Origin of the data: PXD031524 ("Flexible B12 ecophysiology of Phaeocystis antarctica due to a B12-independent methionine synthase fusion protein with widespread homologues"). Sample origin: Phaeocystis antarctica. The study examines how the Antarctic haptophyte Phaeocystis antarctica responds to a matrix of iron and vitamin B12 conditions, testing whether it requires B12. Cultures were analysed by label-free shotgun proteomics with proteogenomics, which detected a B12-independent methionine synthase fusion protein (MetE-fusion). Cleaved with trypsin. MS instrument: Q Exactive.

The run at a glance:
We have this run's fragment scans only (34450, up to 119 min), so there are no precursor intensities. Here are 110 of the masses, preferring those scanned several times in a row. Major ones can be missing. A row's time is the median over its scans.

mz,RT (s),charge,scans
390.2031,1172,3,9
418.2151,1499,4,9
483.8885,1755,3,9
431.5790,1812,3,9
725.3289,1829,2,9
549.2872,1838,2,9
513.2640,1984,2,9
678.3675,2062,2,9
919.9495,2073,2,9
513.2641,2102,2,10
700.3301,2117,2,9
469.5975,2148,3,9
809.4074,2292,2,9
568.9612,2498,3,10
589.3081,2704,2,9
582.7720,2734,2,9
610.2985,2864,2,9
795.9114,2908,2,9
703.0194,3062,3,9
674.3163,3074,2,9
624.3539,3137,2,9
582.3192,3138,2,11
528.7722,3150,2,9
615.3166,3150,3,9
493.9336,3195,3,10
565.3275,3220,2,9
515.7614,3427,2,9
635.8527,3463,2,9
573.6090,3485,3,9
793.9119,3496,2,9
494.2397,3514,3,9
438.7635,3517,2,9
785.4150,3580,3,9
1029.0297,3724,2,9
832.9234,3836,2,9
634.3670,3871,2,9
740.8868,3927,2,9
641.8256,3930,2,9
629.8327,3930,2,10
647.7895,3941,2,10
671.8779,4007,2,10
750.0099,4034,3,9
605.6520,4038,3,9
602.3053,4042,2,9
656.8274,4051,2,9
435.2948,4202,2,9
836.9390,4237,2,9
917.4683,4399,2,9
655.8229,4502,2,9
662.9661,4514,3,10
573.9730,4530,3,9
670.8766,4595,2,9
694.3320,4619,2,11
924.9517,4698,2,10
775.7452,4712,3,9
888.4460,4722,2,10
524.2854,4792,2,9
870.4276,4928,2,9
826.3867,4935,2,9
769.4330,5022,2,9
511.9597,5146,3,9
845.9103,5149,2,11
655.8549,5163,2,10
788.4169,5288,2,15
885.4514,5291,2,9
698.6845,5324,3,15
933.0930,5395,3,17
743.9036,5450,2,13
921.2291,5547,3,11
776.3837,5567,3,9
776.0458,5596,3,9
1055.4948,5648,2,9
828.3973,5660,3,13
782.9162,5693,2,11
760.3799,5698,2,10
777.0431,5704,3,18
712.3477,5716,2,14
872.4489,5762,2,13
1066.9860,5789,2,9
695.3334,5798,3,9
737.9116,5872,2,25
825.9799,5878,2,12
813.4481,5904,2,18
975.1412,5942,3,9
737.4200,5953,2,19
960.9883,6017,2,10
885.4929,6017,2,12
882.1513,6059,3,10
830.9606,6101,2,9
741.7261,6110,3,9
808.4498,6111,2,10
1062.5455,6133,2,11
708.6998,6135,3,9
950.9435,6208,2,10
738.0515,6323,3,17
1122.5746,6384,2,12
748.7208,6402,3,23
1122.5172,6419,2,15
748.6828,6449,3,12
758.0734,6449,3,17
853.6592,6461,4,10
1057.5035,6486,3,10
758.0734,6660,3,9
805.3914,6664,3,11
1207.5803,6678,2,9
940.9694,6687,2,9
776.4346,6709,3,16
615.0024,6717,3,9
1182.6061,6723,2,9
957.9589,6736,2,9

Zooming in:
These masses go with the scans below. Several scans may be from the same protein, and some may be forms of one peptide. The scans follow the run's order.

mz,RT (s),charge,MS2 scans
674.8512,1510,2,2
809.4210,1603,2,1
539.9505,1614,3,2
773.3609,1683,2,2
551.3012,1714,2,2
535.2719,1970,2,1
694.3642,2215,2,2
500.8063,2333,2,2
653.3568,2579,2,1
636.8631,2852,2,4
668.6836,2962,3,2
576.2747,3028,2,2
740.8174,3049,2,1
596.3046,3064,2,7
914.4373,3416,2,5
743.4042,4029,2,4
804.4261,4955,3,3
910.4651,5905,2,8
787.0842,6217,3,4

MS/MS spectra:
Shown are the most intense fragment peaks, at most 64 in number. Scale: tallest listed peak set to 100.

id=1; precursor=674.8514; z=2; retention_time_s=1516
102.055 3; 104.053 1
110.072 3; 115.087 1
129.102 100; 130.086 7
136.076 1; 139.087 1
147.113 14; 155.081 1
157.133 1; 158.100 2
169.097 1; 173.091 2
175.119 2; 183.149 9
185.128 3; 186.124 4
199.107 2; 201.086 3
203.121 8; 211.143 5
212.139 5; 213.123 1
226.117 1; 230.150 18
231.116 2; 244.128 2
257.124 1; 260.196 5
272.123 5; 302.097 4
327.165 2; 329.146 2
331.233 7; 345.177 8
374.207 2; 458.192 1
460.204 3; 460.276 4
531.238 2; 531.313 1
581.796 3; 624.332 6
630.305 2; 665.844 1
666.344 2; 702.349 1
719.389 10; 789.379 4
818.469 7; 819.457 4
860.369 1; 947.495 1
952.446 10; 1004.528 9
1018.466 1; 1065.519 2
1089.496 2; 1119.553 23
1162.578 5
Peptide call: TKDGEVSTAEALK
ID confidence: secure
Source protein: Thioredoxin domain-containing protein (PANT1444_LOCUS3038, A0A7S0E2L2)
Explained peaks:
129.102 → y1-H2O
1119.553 → y11
230.150 → b2
147.113 → y1
719.389 → y7
1004.528 → y10
345.177 → b3
818.469 → y8
130.086 → y1-NH3
331.233 → y3
624.332 → y12 2+
260.196 → y2
212.139 → b2-H2O
272.123 → internal AEA
460.276 → y4
302.097 → internal DGE
102.055 → immonium E
185.128 → internal AL
201.086 → internal AE
327.165 → b3-H2O
1089.496 → b11
531.238 → b5
666.344 → prec-NH3 2+
630.305 → b6
244.128 → internal KD
173.091 → internal TA
213.123 → b2-NH3
665.844 → prec-H2O 2+
1018.466 → b10
531.313 → y5
947.495 → y9
155.081 → internal TA-H2O
157.133 → internal AL-CO
Likely also present: GKPIYSVNEANR, charge 2, m/z 674.35; its peaks: y1 175.119, b2 186.124, y6 702.349, y7 789.379, y8 952.446, y10 1162.578

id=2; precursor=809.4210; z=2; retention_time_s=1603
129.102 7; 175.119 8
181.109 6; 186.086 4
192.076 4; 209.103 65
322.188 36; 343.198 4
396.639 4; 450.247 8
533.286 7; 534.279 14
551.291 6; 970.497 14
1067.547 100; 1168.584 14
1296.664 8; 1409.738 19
Peptide call: AHLQTPPPASTEGVGR
ID confidence: probable
Source protein: Uncharacterized protein (PANT1444_LOCUS3997, A0A7S0E6N5)
Explained peaks:
1067.547 → y11
209.103 → b2
322.188 → b3
1409.738 → y14
534.279 → y11 2+
970.497 → y10
1168.584 → y12
1296.664 → y13
450.247 → b4
175.119 → y1
533.286 → b5-H2O
181.109 → a2
551.291 → b5
343.198 → internal LQT

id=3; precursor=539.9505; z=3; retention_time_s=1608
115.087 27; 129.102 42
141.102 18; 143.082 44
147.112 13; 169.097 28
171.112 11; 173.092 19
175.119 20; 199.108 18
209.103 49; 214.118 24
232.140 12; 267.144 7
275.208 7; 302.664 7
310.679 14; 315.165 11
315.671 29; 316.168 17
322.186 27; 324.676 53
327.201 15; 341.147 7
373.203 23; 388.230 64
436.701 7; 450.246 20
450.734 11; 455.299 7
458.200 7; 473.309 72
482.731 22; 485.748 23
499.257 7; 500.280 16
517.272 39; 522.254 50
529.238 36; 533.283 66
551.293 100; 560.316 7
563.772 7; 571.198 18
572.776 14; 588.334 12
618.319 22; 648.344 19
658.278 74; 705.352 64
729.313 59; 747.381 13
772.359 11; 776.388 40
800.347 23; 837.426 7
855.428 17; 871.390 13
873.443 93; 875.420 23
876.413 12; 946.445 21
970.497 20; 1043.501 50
Same neutral mass as scan 2, in a different charge state and at about the same time. The peaks in common include that scan's b2, b3, b4, b5, y1 and y10.
Peptide call: AHLQTPPPASTEGVGR
ID confidence: secure
Source protein: Uncharacterized protein (PANT1444_LOCUS3997, A0A7S0E6N5)
Explained peaks:
551.293 → b5
873.443 → y9
533.283 → b5-H2O
388.230 → y4
705.352 → y7
324.676 → b6 2+
209.103 → b2
776.388 → y8
517.272 → y5
315.671 → b6-H2O 2+
169.097 → internal PA
322.186 → b3
214.118 → internal GVG
485.748 → y10 2+
373.203 → b7 2+
618.319 → y6
970.497 → y10
175.119 → y1
450.246 → b4
648.344 → b6
141.102 → internal PA-CO
199.108 → internal TP
855.428 → y9-H2O
232.140 → y2
171.112 → internal TP-CO
267.144 → b5-H2O 2+
499.257 → y5-H2O

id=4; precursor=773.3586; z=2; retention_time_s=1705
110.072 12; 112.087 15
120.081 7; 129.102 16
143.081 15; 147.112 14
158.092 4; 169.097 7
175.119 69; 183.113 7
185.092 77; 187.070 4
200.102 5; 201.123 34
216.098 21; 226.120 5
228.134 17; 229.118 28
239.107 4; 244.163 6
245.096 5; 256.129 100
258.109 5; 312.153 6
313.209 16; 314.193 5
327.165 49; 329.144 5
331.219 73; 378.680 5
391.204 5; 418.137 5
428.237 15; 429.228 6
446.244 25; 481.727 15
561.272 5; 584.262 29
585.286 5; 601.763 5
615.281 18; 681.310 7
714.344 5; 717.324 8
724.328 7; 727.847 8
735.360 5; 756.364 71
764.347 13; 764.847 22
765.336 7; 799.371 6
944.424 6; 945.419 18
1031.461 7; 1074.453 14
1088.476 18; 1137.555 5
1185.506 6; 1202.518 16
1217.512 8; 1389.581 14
Peptide call: (ac)-AAAAQEC(cam)AVADDRR
ID confidence: secure
Source protein: 3-dehydroquinate synthase (PANT1444_LOCUS4049, A0A7S0E569)
Explained peaks:
256.129 → b3
185.092 → b2
331.219 → y2
175.119 → y1
327.165 → b4
584.262 → b6
446.244 → y3
764.847 → prec-NH3 2+
945.419 → y8-NH3
615.281 → y5-NH3
228.134 → a3
313.209 → y2-H2O
1202.518 → y10-NH3
112.087 → immonium R-NH3
481.727 → y8 2+
143.081 → internal AA
428.237 → y3-H2O
1074.453 → y9-NH3
764.347 → prec-H2O 2+
681.310 → y12 2+
944.424 → y8-H2O
200.102 → internal AQ
418.137 → internal QEC(cam)
329.144 → internal AQE
714.344 → y6-NH3
258.109 → internal QE
314.193 → y2-NH3
561.272 → y4
601.763 → y10-NH3 2+
187.070 → internal AD
158.092 → y1-NH3

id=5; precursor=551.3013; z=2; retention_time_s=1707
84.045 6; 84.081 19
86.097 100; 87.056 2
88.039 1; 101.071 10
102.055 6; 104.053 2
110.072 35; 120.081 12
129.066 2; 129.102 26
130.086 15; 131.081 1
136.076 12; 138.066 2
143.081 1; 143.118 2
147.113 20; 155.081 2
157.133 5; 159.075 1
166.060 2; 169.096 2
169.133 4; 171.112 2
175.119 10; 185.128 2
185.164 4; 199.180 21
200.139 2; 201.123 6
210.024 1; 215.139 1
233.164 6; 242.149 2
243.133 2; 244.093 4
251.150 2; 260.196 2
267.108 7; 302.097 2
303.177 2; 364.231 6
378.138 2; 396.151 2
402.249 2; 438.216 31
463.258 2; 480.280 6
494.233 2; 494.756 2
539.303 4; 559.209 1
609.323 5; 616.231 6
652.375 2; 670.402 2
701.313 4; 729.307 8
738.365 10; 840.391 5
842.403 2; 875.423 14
Peptide call: IIHEEYGIK
ID confidence: secure
Source protein: Glyceraldehyde-3-phosphate dehydrogenase (PANT1444_LOCUS2241, A0A7S0E1T7)
Explained peaks:
86.097 → immonium L/I
110.072 → immonium H
438.216 → y7 2+
129.102 → y1-H2O
199.180 → a2
147.113 → y1
84.081 → immonium K-NH3
130.086 → y1-NH3
875.423 → y7
136.076 → immonium Y
738.365 → y6
267.108 → internal HE
102.055 → immonium E
480.280 → y4
364.231 → b3
84.045 → immonium E-H2O
609.323 → y5
251.150 → internal IH
494.756 → y8 2+
396.151 → internal HEE
378.138 → internal HEE-H2O
842.403 → b7
463.258 → y4-NH3
260.196 → y2
143.118 → internal GI-CO
171.112 → internal GI
559.209 → internal HEEY

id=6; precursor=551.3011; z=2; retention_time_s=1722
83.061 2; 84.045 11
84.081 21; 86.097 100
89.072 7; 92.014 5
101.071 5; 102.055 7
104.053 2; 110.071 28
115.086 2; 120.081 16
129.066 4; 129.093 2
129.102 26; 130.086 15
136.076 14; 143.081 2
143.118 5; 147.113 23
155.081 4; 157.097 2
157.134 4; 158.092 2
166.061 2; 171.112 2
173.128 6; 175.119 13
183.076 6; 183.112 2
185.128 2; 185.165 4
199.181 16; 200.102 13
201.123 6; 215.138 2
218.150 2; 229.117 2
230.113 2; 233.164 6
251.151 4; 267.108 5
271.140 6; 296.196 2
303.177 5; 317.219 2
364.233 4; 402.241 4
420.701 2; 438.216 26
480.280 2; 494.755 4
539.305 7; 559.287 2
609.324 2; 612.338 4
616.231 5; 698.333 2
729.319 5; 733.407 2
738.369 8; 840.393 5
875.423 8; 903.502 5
Same precursor as scan 5 and at about the same time. The peaks in common include scan 5's b3, y1, y4, y5, y6, y7, y7 2+ and y8 2+.
Peptide call: IIHEEYGIK
ID confidence: secure
Source protein: Glyceraldehyde-3-phosphate dehydrogenase (PANT1444_LOCUS2241, A0A7S0E1T7)
Explained peaks:
86.097 → immonium L/I
110.071 → immonium H
129.102 → y1-H2O
438.216 → y7 2+
147.113 → y1
84.081 → immonium K-NH3
199.181 → a2
130.086 → y1-NH3
136.076 → immonium Y
84.045 → immonium E-H2O
738.369 → y6
875.423 → y7
102.055 → immonium E
143.118 → internal GI-CO
267.108 → internal HE
364.233 → b3
494.755 → y8 2+
251.151 → internal IH
171.112 → internal GI
480.280 → y4
609.324 → y5
317.219 → y3

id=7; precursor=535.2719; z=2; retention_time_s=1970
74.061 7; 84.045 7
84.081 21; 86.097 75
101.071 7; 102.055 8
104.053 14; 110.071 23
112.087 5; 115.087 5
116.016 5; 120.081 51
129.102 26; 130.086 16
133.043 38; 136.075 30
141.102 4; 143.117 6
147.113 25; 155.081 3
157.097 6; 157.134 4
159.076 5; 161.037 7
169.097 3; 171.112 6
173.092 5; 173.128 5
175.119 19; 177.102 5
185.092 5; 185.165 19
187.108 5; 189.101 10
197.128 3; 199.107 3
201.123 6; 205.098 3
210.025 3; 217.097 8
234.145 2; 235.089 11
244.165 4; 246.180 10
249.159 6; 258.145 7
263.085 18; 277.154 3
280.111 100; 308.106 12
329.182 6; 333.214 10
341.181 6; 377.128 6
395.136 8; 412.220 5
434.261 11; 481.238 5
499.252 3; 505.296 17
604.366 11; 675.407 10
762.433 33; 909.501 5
Peptide call: C(cam)FSAVATSVK
ID confidence: secure
Source protein: CHRD domain-containing protein (PANT1444_LOCUS20032, A0A7S0I388)
Explained peaks:
280.111 → a2
120.081 → immonium F
133.043 → a1
762.433 → y8
129.102 → y1-H2O
147.113 → y1
84.081 → immonium K-NH3
505.296 → y5
130.086 → y1-NH3
308.106 → b2
604.366 → y6
434.261 → y4
675.407 → y7
333.214 → y3
246.180 → y2
395.136 → b3
74.061 → immonium T
258.145 → internal SAV
329.182 → internal SAVA
377.128 → b3-H2O
171.112 → internal AV
143.117 → internal AV-CO
159.076 → internal SA
173.092 → internal AT
187.108 → internal SV
909.501 → y9
169.097 → internal SV-H2O
155.081 → internal AT-H2O

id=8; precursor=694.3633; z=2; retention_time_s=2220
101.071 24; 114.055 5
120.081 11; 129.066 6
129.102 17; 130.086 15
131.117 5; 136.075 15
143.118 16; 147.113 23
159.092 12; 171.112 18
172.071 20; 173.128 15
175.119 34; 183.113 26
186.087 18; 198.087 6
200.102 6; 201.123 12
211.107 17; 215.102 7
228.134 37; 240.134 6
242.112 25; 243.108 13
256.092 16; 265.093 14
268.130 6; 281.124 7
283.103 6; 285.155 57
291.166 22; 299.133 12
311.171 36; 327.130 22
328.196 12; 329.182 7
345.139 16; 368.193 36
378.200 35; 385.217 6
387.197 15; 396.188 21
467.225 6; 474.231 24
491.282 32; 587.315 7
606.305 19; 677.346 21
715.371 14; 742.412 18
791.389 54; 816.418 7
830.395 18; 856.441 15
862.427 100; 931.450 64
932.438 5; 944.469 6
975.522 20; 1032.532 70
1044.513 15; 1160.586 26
Peptide call: LNGAGLANADLSGSK
ID confidence: secure
Source protein: Pentapeptide repeat-containing protein (PANT1444_LOCUS16085, A0A7S0HU41)
Explained peaks:
862.427 → y9
1032.532 → y11
285.155 → b3
791.389 → y8
228.134 → b2
378.200 → y4
491.282 → y5
1160.586 → y13
183.113 → internal LS-H2O
101.071 → internal GA-CO
147.113 → y1
291.166 → y3
677.346 → y7
396.188 → b5-NH3
172.071 → internal NG
606.305 → y6
171.112 → internal GL
186.087 → internal AN
129.102 → y1-H2O
211.107 → b2-NH3
143.118 → internal GL-CO
387.197 → y8-H2O 2+
173.128 → internal LS-CO
130.086 → y1-NH3
243.108 → internal NGA
201.123 → internal LS
129.066 → internal GA
268.130 → b3-NH3
Likely also present: EGSAITDQLSPDR, charge 2, m/z 694.84; its peaks: y1 175.119, b4 345.139, y4 474.231, y5 587.315, y6 715.371, y7 830.395, y8 931.450

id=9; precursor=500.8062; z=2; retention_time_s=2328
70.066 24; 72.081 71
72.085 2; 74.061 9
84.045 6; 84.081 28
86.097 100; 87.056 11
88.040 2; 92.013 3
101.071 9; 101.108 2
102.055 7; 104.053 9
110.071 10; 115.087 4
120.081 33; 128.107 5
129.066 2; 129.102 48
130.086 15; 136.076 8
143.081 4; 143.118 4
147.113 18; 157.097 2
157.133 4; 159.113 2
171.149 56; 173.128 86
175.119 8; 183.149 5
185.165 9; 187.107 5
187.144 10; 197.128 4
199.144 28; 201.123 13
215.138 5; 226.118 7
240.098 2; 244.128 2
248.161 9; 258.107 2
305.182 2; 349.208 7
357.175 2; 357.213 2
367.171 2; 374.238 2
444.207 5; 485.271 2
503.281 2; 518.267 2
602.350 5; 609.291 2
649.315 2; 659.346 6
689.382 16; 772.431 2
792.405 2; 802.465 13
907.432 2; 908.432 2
Peptide call: VVISVEQVK
ID confidence: secure
Source protein: Photosystem II cytochrome c550 (psbV, G9FI61)
Explained peaks:
86.097 → immonium L/I
173.128 → internal IS-CO
72.081 → immonium V
171.149 → a2
129.102 → y1-H2O
199.144 → b2
84.081 → immonium K-NH3
147.113 → y1
689.382 → y6
130.086 → y1-NH3
802.465 → y7
201.123 → internal IS
101.071 → immonium Q
102.055 → immonium E
84.045 → immonium E-H2O
602.350 → y5
444.207 → internal SVEQ
187.107 → internal SV
503.281 → y4
357.213 → y3-NH3
159.113 → internal SV-CO
357.175 → internal VEQ
240.098 → internal EQ-H2O
374.238 → y3
258.107 → internal EQ
101.108 → immonium K
485.271 → y4-H2O

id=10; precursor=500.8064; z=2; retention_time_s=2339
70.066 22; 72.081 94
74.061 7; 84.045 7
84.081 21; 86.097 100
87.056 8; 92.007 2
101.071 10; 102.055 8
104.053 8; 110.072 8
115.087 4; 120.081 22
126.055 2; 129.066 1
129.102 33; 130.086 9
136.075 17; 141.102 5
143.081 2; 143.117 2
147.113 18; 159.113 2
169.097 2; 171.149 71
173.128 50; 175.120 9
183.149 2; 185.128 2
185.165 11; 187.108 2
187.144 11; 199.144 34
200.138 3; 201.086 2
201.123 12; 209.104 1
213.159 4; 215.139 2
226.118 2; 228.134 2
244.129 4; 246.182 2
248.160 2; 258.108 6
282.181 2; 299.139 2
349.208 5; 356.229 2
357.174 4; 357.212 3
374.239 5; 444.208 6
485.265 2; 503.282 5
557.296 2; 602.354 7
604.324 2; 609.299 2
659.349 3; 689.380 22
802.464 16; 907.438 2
Same precursor as scan 9 and at about the same time. Shared peaks include scan 9's b2, y1, y3, y4, y5, y6 and y7.
Peptide call: VVISVEQVK
ID confidence: secure
Source protein: Photosystem II cytochrome c550 (psbV, G9FI61)
Explained peaks:
86.097 → immonium L/I
72.081 → immonium V
171.149 → a2
173.128 → internal IS-CO
199.144 → b2
129.102 → y1-H2O
689.380 → y6
84.081 → immonium K-NH3
147.113 → y1
802.464 → y7
201.123 → internal IS
185.165 → internal VI-CO
101.071 → immonium Q
130.086 → y1-NH3
102.055 → immonium E
84.045 → immonium E-H2O
602.354 → y5
444.208 → internal SVEQ
258.108 → internal EQ
374.239 → y3
503.282 → y4
357.174 → internal VEQ
213.159 → internal VI
357.212 → y3-NH3
200.138 → internal QV-CO
159.113 → internal SV-CO
169.097 → internal SV-H2O
485.265 → y4-H2O
246.182 → y2
356.229 → y3-H2O
228.134 → internal QV
187.108 → internal SV

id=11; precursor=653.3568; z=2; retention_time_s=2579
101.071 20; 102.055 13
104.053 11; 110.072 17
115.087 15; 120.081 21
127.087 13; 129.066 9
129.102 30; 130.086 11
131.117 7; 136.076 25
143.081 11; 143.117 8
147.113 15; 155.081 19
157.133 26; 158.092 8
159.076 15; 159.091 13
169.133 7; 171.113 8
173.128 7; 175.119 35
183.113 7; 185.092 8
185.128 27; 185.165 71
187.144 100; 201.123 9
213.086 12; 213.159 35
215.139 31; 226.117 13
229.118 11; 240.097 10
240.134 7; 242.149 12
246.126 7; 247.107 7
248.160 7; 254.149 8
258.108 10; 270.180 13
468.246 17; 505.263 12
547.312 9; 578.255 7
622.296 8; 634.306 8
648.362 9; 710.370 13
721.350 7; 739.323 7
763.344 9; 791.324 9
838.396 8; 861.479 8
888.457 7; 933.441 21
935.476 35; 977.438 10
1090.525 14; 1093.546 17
Peptide call: VLGTPQYTGLEK
ID confidence: secure
Source protein: LIM zinc-binding domain-containing protein (PANT1444_LOCUS12236, A0A7S0ERG9)
Explained peaks:
185.165 → a2
213.159 → b2
935.476 → y8
129.102 → y1-H2O
136.076 → immonium Y
101.071 → immonium Q
468.246 → y8 2+
1093.546 → y10
147.113 → y1
102.055 → immonium E
710.370 → y6
270.180 → b3
130.086 → y1-NH3
547.312 → y5

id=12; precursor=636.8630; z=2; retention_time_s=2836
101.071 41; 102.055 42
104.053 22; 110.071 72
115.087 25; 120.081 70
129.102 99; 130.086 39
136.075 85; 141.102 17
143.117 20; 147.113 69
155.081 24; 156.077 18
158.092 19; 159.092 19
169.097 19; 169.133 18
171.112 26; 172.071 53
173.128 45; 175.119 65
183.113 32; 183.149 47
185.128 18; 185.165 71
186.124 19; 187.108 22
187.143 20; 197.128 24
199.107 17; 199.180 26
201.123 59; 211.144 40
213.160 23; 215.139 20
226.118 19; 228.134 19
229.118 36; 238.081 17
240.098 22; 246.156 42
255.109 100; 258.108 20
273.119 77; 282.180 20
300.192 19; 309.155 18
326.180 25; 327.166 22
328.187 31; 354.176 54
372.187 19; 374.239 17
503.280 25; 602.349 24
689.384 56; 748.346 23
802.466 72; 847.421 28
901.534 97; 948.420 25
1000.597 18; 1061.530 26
Compared with scan 10, this peptide measures about 272.11 Da heavier. Recurring here: that scan's y1, y3, y4, y5, y6 and y7.
Peptide call: GNTVVISVEQVK
ID confidence: secure
Source protein: Photosystem II cytochrome c550 (psbV, G9FI61)
Explained peaks:
255.109 → b3-H2O
129.102 → y1-H2O
901.534 → y8
273.119 → b3
802.466 → y7
147.113 → y1
689.384 → y6
354.176 → b4-H2O
172.071 → b2
102.055 → immonium E
101.071 → immonium Q
130.086 → y1-NH3
503.280 → y4
602.349 → y5
282.180 → internal TVV-H2O
300.192 → internal TVV
372.187 → b4
1000.597 → y9
374.239 → y3

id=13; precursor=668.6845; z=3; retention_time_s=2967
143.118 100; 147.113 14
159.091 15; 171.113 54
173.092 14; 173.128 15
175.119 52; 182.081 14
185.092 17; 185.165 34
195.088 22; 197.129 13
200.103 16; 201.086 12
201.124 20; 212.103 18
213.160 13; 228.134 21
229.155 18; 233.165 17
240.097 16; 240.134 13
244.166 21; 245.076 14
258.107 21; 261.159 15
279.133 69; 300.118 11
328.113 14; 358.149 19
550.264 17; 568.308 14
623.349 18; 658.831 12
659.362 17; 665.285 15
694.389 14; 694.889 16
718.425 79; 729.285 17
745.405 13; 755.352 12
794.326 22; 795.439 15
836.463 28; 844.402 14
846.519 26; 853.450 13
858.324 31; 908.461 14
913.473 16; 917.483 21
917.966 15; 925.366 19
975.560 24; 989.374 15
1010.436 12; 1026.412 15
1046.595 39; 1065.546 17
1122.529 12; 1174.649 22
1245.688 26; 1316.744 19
Peptide call: AVEDTTAAAQAEKPVFLSR
ID confidence: secure
Source protein: PRP28/DDX23-like helical domain-containing protein (PANT1444_LOCUS19040, A0A7S0I0U1)
Explained peaks:
143.118 → a2
718.425 → y6
171.113 → b2
175.119 → y1
1046.595 → y9
846.519 → y7
1245.688 → y11
975.560 → y8
1174.649 → y10
917.483 → y17 2+
1316.744 → y12
623.349 → y11 2+
694.889 → y13 2+ M+1
795.439 → y15 2+
908.461 → y17-H2O 2+
694.389 → y13 2+
Likely also present: GHYLNSTAATMEDM(ox)YER, charge 3, m/z 668.95; its peaks: b2 195.088, b3 358.149, y5 729.285, y6 858.324, y7 989.374

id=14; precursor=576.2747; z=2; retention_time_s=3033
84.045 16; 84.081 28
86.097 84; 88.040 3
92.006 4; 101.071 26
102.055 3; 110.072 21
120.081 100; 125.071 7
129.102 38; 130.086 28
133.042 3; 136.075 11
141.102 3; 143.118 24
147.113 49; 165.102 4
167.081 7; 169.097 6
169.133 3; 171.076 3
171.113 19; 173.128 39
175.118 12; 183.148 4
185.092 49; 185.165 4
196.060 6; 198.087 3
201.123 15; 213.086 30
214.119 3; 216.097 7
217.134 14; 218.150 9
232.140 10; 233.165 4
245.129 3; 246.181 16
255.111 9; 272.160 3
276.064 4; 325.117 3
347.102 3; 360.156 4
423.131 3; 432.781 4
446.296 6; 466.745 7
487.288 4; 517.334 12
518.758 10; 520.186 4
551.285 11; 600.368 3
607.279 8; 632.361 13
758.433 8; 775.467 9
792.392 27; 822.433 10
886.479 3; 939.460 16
Peptide call: DPFC(cam)DASLVK
ID confidence: secure
Source protein: CHRD domain-containing protein (PANT1444_LOCUS20032, A0A7S0I388)
Explained peaks:
120.081 → immonium F
86.097 → immonium L/I
185.092 → a2
147.113 → y1
173.128 → internal SL-CO
129.102 → y1-H2O
213.086 → b2
130.086 → y1-NH3
84.081 → immonium K-NH3
792.392 → y7
939.460 → y8
246.181 → y2
201.123 → internal SL
217.134 → internal PF-CO
632.361 → y6
517.334 → y5
518.758 → y9 2+
446.296 → y4
360.156 → b3
276.064 → internal C(cam)D
520.186 → b4
245.129 → internal PF
272.160 → internal ASL
88.040 → a1
347.102 → internal C(cam)DA
423.131 → internal FC(cam)D
133.042 → immonium C(cam)

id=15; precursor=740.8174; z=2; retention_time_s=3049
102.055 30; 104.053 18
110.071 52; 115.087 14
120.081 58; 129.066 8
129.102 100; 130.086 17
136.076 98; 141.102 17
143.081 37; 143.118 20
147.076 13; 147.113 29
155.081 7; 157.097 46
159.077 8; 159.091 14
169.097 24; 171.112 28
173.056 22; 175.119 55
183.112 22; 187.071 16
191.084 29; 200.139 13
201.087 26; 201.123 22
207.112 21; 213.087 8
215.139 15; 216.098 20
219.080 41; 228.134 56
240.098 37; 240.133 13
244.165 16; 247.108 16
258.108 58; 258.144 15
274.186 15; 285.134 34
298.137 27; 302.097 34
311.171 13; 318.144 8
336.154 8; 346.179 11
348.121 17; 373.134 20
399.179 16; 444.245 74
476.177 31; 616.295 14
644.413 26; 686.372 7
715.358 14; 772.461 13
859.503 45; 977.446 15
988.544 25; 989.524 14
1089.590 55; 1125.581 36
Peptide call: DGEAMDFVGDPAEK
ID confidence: secure
Source protein: protein disulfide-isomerase (PANT1444_LOCUS3123, A0A7S0H903)
Explained peaks:
129.102 → y1-H2O
444.245 → y4
120.081 → immonium F
302.097 → b3
102.055 → immonium E
147.113 → y1
173.056 → b2
373.134 → b4
104.053 → immonium M
130.086 → y1-NH3
977.446 → y9
258.144 → y2-H2O
616.295 → y6
715.358 → y7

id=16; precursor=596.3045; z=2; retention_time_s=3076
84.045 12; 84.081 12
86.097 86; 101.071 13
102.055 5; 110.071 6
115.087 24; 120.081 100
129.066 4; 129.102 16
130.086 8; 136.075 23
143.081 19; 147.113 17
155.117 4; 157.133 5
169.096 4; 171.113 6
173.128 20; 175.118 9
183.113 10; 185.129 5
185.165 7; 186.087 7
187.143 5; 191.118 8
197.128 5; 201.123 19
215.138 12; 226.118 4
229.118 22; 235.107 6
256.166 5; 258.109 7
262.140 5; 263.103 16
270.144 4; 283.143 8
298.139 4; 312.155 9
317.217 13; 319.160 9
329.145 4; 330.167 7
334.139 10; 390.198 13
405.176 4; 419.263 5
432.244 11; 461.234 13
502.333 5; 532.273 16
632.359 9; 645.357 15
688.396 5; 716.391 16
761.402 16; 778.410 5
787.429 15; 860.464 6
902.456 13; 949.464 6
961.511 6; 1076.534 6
Peptide call: EITC(cam)ADLTLR
ID confidence: probable
Source protein: Uncharacterized protein (PANT1444_LOCUS3997, A0A7S0E6N5)
Explained peaks:
86.097 → immonium L/I
215.138 → a2
84.045 → immonium E-H2O
175.118 → y1
949.464 → y8
102.055 → a1
688.396 → y6
502.333 → y4

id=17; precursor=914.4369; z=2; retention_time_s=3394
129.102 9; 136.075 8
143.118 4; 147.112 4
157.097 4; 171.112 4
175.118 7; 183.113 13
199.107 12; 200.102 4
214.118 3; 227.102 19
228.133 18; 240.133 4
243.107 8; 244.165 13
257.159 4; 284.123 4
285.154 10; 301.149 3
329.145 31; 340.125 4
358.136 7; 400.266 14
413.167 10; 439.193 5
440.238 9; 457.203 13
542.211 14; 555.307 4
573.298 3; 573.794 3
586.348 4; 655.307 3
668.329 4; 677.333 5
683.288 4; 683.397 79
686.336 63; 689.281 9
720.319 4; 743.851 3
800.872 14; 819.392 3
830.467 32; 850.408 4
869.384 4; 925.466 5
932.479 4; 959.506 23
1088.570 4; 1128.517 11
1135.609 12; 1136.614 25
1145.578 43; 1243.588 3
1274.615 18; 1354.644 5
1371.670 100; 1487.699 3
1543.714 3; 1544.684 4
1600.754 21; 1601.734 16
Peptide call: GAVGGDPEGEEFPWRPK
ID confidence: secure
Source protein: Thioredoxin domain-containing protein (PANT1444_LOCUS3038, A0A7S0E2L2)
Explained peaks:
1371.670 → y11
683.397 → y5
686.336 → y11 2+
1145.578 → y9
830.467 → y6
329.145 → internal VGGD
959.506 → y7
1600.754 → y14
227.102 → internal PE
228.133 → b3
1274.615 → y10
542.211 → internal PEGEE
400.266 → y3
800.872 → y14 2+
244.165 → y2
457.203 → b6
199.107 → internal PE-CO
413.167 → internal PEGE
285.154 → b4
440.238 → internal PWR
129.102 → y1-H2O
689.281 → internal PEGEEF
677.333 → y11-H2O 2+
439.193 → b6-H2O
1354.644 → y11-NH3
157.097 → internal VG
284.123 → internal PEG
147.112 → y1
257.159 → a4
586.348 → y4
171.112 → internal AV
850.408 → y15 2+
143.118 → internal AV-CO
1543.714 → y13
743.851 → y12 2+
214.118 → internal VGG
573.298 → y9 2+

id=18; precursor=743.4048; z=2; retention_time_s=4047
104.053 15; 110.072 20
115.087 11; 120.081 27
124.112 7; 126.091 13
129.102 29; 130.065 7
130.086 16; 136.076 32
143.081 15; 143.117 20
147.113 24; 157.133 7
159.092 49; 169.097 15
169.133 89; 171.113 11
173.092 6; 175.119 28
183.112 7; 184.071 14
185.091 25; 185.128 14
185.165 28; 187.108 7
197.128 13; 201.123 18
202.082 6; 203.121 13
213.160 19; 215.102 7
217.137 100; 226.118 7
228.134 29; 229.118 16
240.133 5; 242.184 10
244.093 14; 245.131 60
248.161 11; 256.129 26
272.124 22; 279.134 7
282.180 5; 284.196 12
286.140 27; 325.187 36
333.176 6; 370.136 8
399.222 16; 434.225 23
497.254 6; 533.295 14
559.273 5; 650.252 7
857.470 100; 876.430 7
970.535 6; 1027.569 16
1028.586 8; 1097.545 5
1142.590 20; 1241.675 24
Peptide call: LMVDGLPVQVTGEK
ID confidence: secure
Source protein: Glyceraldehyde-3-phosphate dehydrogenase (PANT1444_LOCUS2241, A0A7S0E1T7)
Explained peaks:
857.470 → y8
217.137 → a2
245.131 → b2
325.187 → internal PVQ
129.102 → y1-H2O
286.140 → internal DGL
147.113 → y1
1241.675 → y12
434.225 → y4
272.124 → internal VDG
1142.590 → y11
1027.569 → y10
130.086 → y1-NH3
104.053 → immonium M
533.295 → y5
333.176 → y3

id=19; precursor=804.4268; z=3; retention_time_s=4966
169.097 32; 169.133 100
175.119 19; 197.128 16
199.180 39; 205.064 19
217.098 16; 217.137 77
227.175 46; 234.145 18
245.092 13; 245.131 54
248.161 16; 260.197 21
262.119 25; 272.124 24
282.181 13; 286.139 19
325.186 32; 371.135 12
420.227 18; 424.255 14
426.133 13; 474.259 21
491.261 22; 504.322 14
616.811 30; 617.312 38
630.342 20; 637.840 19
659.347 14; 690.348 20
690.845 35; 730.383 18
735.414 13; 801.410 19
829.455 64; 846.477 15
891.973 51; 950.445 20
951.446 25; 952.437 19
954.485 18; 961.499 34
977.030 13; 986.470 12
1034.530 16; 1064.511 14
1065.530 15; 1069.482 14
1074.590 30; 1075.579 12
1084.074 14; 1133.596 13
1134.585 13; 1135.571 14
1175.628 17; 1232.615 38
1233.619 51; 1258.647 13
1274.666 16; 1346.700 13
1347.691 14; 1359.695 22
Relative to scan 18, the neutral mass is about 925.46 Da heavier. The peaks in common include that scan's b2. Shifted by that mass: that scan's y3 to 1258.647 (y12 here), y4 to 1359.695 (y13 here).
Peptide call: LMVDGLPVQVTGEKDPGAIAWSK
ID confidence: probable
Source protein: Glyceraldehyde-3-phosphate dehydrogenase (PANT1444_LOCUS2241, A0A7S0E1T7)
Explained peaks:
217.137 → a2
829.455 → y8
245.131 → b2
891.973 → y17 2+
325.186 → internal PVQ
272.124 → internal VDG
1359.695 → y13
491.261 → y4
286.139 → internal DGL
234.145 → y2
420.227 → y3
1034.530 → y20 2+
1084.074 → y21 2+
424.255 → internal PVQV
977.030 → y19 2+
1258.647 → y12
1075.579 → y21-NH3 2+

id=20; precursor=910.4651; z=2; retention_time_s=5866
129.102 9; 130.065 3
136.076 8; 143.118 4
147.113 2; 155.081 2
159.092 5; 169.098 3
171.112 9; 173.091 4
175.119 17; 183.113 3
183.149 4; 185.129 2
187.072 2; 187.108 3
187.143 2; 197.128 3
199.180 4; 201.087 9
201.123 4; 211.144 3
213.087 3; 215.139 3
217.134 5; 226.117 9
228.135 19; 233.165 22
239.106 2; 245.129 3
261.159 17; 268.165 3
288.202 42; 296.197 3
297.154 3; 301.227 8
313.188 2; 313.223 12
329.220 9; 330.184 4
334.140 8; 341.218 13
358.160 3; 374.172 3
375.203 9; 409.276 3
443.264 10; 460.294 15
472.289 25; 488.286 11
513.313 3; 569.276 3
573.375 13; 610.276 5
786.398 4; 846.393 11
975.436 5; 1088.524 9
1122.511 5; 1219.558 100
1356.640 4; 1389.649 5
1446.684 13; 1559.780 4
Peptide call: LFLGGLPFEANEEDIR
ID confidence: secure
Source protein: RRM domain-containing protein (PANT1444_LOCUS16000, A0A7S0F5R5)
Explained peaks:
1219.558 → y10
288.202 → y2
233.165 → a2
228.135 → internal LGG
175.119 → y1
261.159 → b2
460.294 → a5
1446.684 → y13
341.218 → internal LGGL
846.393 → y7
488.286 → b5
375.203 → internal FLGG
171.112 → internal LG
201.087 → internal EA
610.276 → y10 2+
217.134 → internal PF-CO
1122.511 → y9
975.436 → y8
173.091 → internal EA-CO
1559.780 → y14
183.149 → internal LP-CO
143.118 → internal LG-CO
268.165 → internal GLP
245.129 → internal PF
358.160 → internal EDI
211.144 → internal LP
374.172 → internal PFE

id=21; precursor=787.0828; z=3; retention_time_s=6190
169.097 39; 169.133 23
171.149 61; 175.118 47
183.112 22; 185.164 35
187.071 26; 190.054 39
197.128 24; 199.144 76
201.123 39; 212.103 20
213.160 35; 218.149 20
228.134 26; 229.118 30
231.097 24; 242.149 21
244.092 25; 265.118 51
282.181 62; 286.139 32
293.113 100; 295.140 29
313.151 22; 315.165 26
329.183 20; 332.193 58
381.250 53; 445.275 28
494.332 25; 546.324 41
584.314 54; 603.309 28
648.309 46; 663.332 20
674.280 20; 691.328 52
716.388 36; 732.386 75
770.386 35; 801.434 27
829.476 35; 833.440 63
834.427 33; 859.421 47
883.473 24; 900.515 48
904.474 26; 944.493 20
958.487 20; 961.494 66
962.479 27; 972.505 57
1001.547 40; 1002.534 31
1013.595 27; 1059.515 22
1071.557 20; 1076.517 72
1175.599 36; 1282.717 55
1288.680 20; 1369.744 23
Peptide call: no reliable match

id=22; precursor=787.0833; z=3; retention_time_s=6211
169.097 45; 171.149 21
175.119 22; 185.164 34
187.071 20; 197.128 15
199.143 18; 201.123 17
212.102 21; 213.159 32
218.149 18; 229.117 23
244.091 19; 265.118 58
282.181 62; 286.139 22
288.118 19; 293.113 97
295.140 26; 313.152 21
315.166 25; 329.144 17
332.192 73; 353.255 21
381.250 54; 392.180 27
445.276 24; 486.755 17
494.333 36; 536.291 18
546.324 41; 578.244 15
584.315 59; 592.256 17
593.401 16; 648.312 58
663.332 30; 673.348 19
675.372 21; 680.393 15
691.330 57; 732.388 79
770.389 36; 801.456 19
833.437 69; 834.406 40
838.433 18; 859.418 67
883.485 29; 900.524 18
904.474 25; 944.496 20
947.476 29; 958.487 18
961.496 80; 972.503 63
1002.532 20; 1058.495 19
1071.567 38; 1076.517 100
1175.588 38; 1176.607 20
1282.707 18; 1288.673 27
Peptide call: no reliable match

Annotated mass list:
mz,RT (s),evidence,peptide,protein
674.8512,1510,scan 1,TKDGEVSTAEALK,Thioredoxin domain-containing protein (A0A7S0E2L2)
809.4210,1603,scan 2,AHLQTPPPASTEGVGR,Uncharacterized protein (A0A7S0E6N5)
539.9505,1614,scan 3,AHLQTPPPASTEGVGR,Uncharacterized protein (A0A7S0E6N5)
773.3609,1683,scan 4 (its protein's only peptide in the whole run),(ac)-AAAAQEC(cam)AVADDRR,3-dehydroquinate synthase (A0A7S0E569) (rests on one peptide)
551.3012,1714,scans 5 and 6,IIHEEYGIK,Glyceraldehyde-3-phosphate dehydrogenase (A0A7S0E1T7)
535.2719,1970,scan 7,C(cam)FSAVATSVK,CHRD domain-containing protein (A0A7S0I388)
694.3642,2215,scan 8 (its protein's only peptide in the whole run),LNGAGLANADLSGSK,Pentapeptide repeat-containing protein (A0A7S0HU41) (rests on one peptide)
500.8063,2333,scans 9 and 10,VVISVEQVK,psbV
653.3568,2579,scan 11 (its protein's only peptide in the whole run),VLGTPQYTGLEK,LIM zinc-binding domain-containing protein (A0A7S0ERG9) (rests on one peptide)
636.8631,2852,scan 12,GNTVVISVEQVK,psbV
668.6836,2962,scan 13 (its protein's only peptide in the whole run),AVEDTTAAAQAEKPVFLSR,PRP28/DDX23-like helical domain-containing protein (A0A7S0I0U1) (rests on one peptide)
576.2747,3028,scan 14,DPFC(cam)DASLVK,CHRD domain-containing protein (A0A7S0I388)
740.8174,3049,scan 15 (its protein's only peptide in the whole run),DGEAMDFVGDPAEK,protein disulfide-isomerase (A0A7S0H903) (rests on one peptide)
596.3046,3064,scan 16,EITC(cam)ADLTLR,Uncharacterized protein (A0A7S0E6N5)
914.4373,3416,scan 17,GAVGGDPEGEEFPWRPK,Thioredoxin domain-containing protein (A0A7S0E2L2)
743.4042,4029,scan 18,LMVDGLPVQVTGEK,Glyceraldehyde-3-phosphate dehydrogenase (A0A7S0E1T7)
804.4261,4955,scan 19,LMVDGLPVQVTGEKDPGAIAWSK,Glyceraldehyde-3-phosphate dehydrogenase (A0A7S0E1T7)
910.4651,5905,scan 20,LFLGGLPFEANEEDIR,RRM domain-containing protein (A0A7S0F5R5)
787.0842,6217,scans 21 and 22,unknown,-

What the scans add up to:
- Scans 1 and 17: 2 peptides of Thioredoxin domain-containing protein (PANT1444_LOCUS3038, A0A7S0E2L2). These scans cover residues 13-25 and 273-289 of its 411 residues.
- Scans 2, 3 and 16: 2 peptides of Uncharacterized protein (PANT1444_LOCUS3997, A0A7S0E6N5). These scans cover residues 150-165 and 245-254 of its 269 residues.
- Scans 5, 6, 18 and 19: 3 peptides of Glyceraldehyde-3-phosphate dehydrogenase (PANT1444_LOCUS2241, A0A7S0E1T7). These scans cover residues 66-88 and 161-169 of its 330 residues.
- Scans 7 and 14: 2 peptides of CHRD domain-containing protein (PANT1444_LOCUS20032, A0A7S0I388). These scans cover residues 111-130 of its 220 residues.
- Scans 9, 10 and 12: 2 peptides of Photosystem II cytochrome c550 (psbV, G9FI61). These scans cover residues 42-53 of its 163 residues.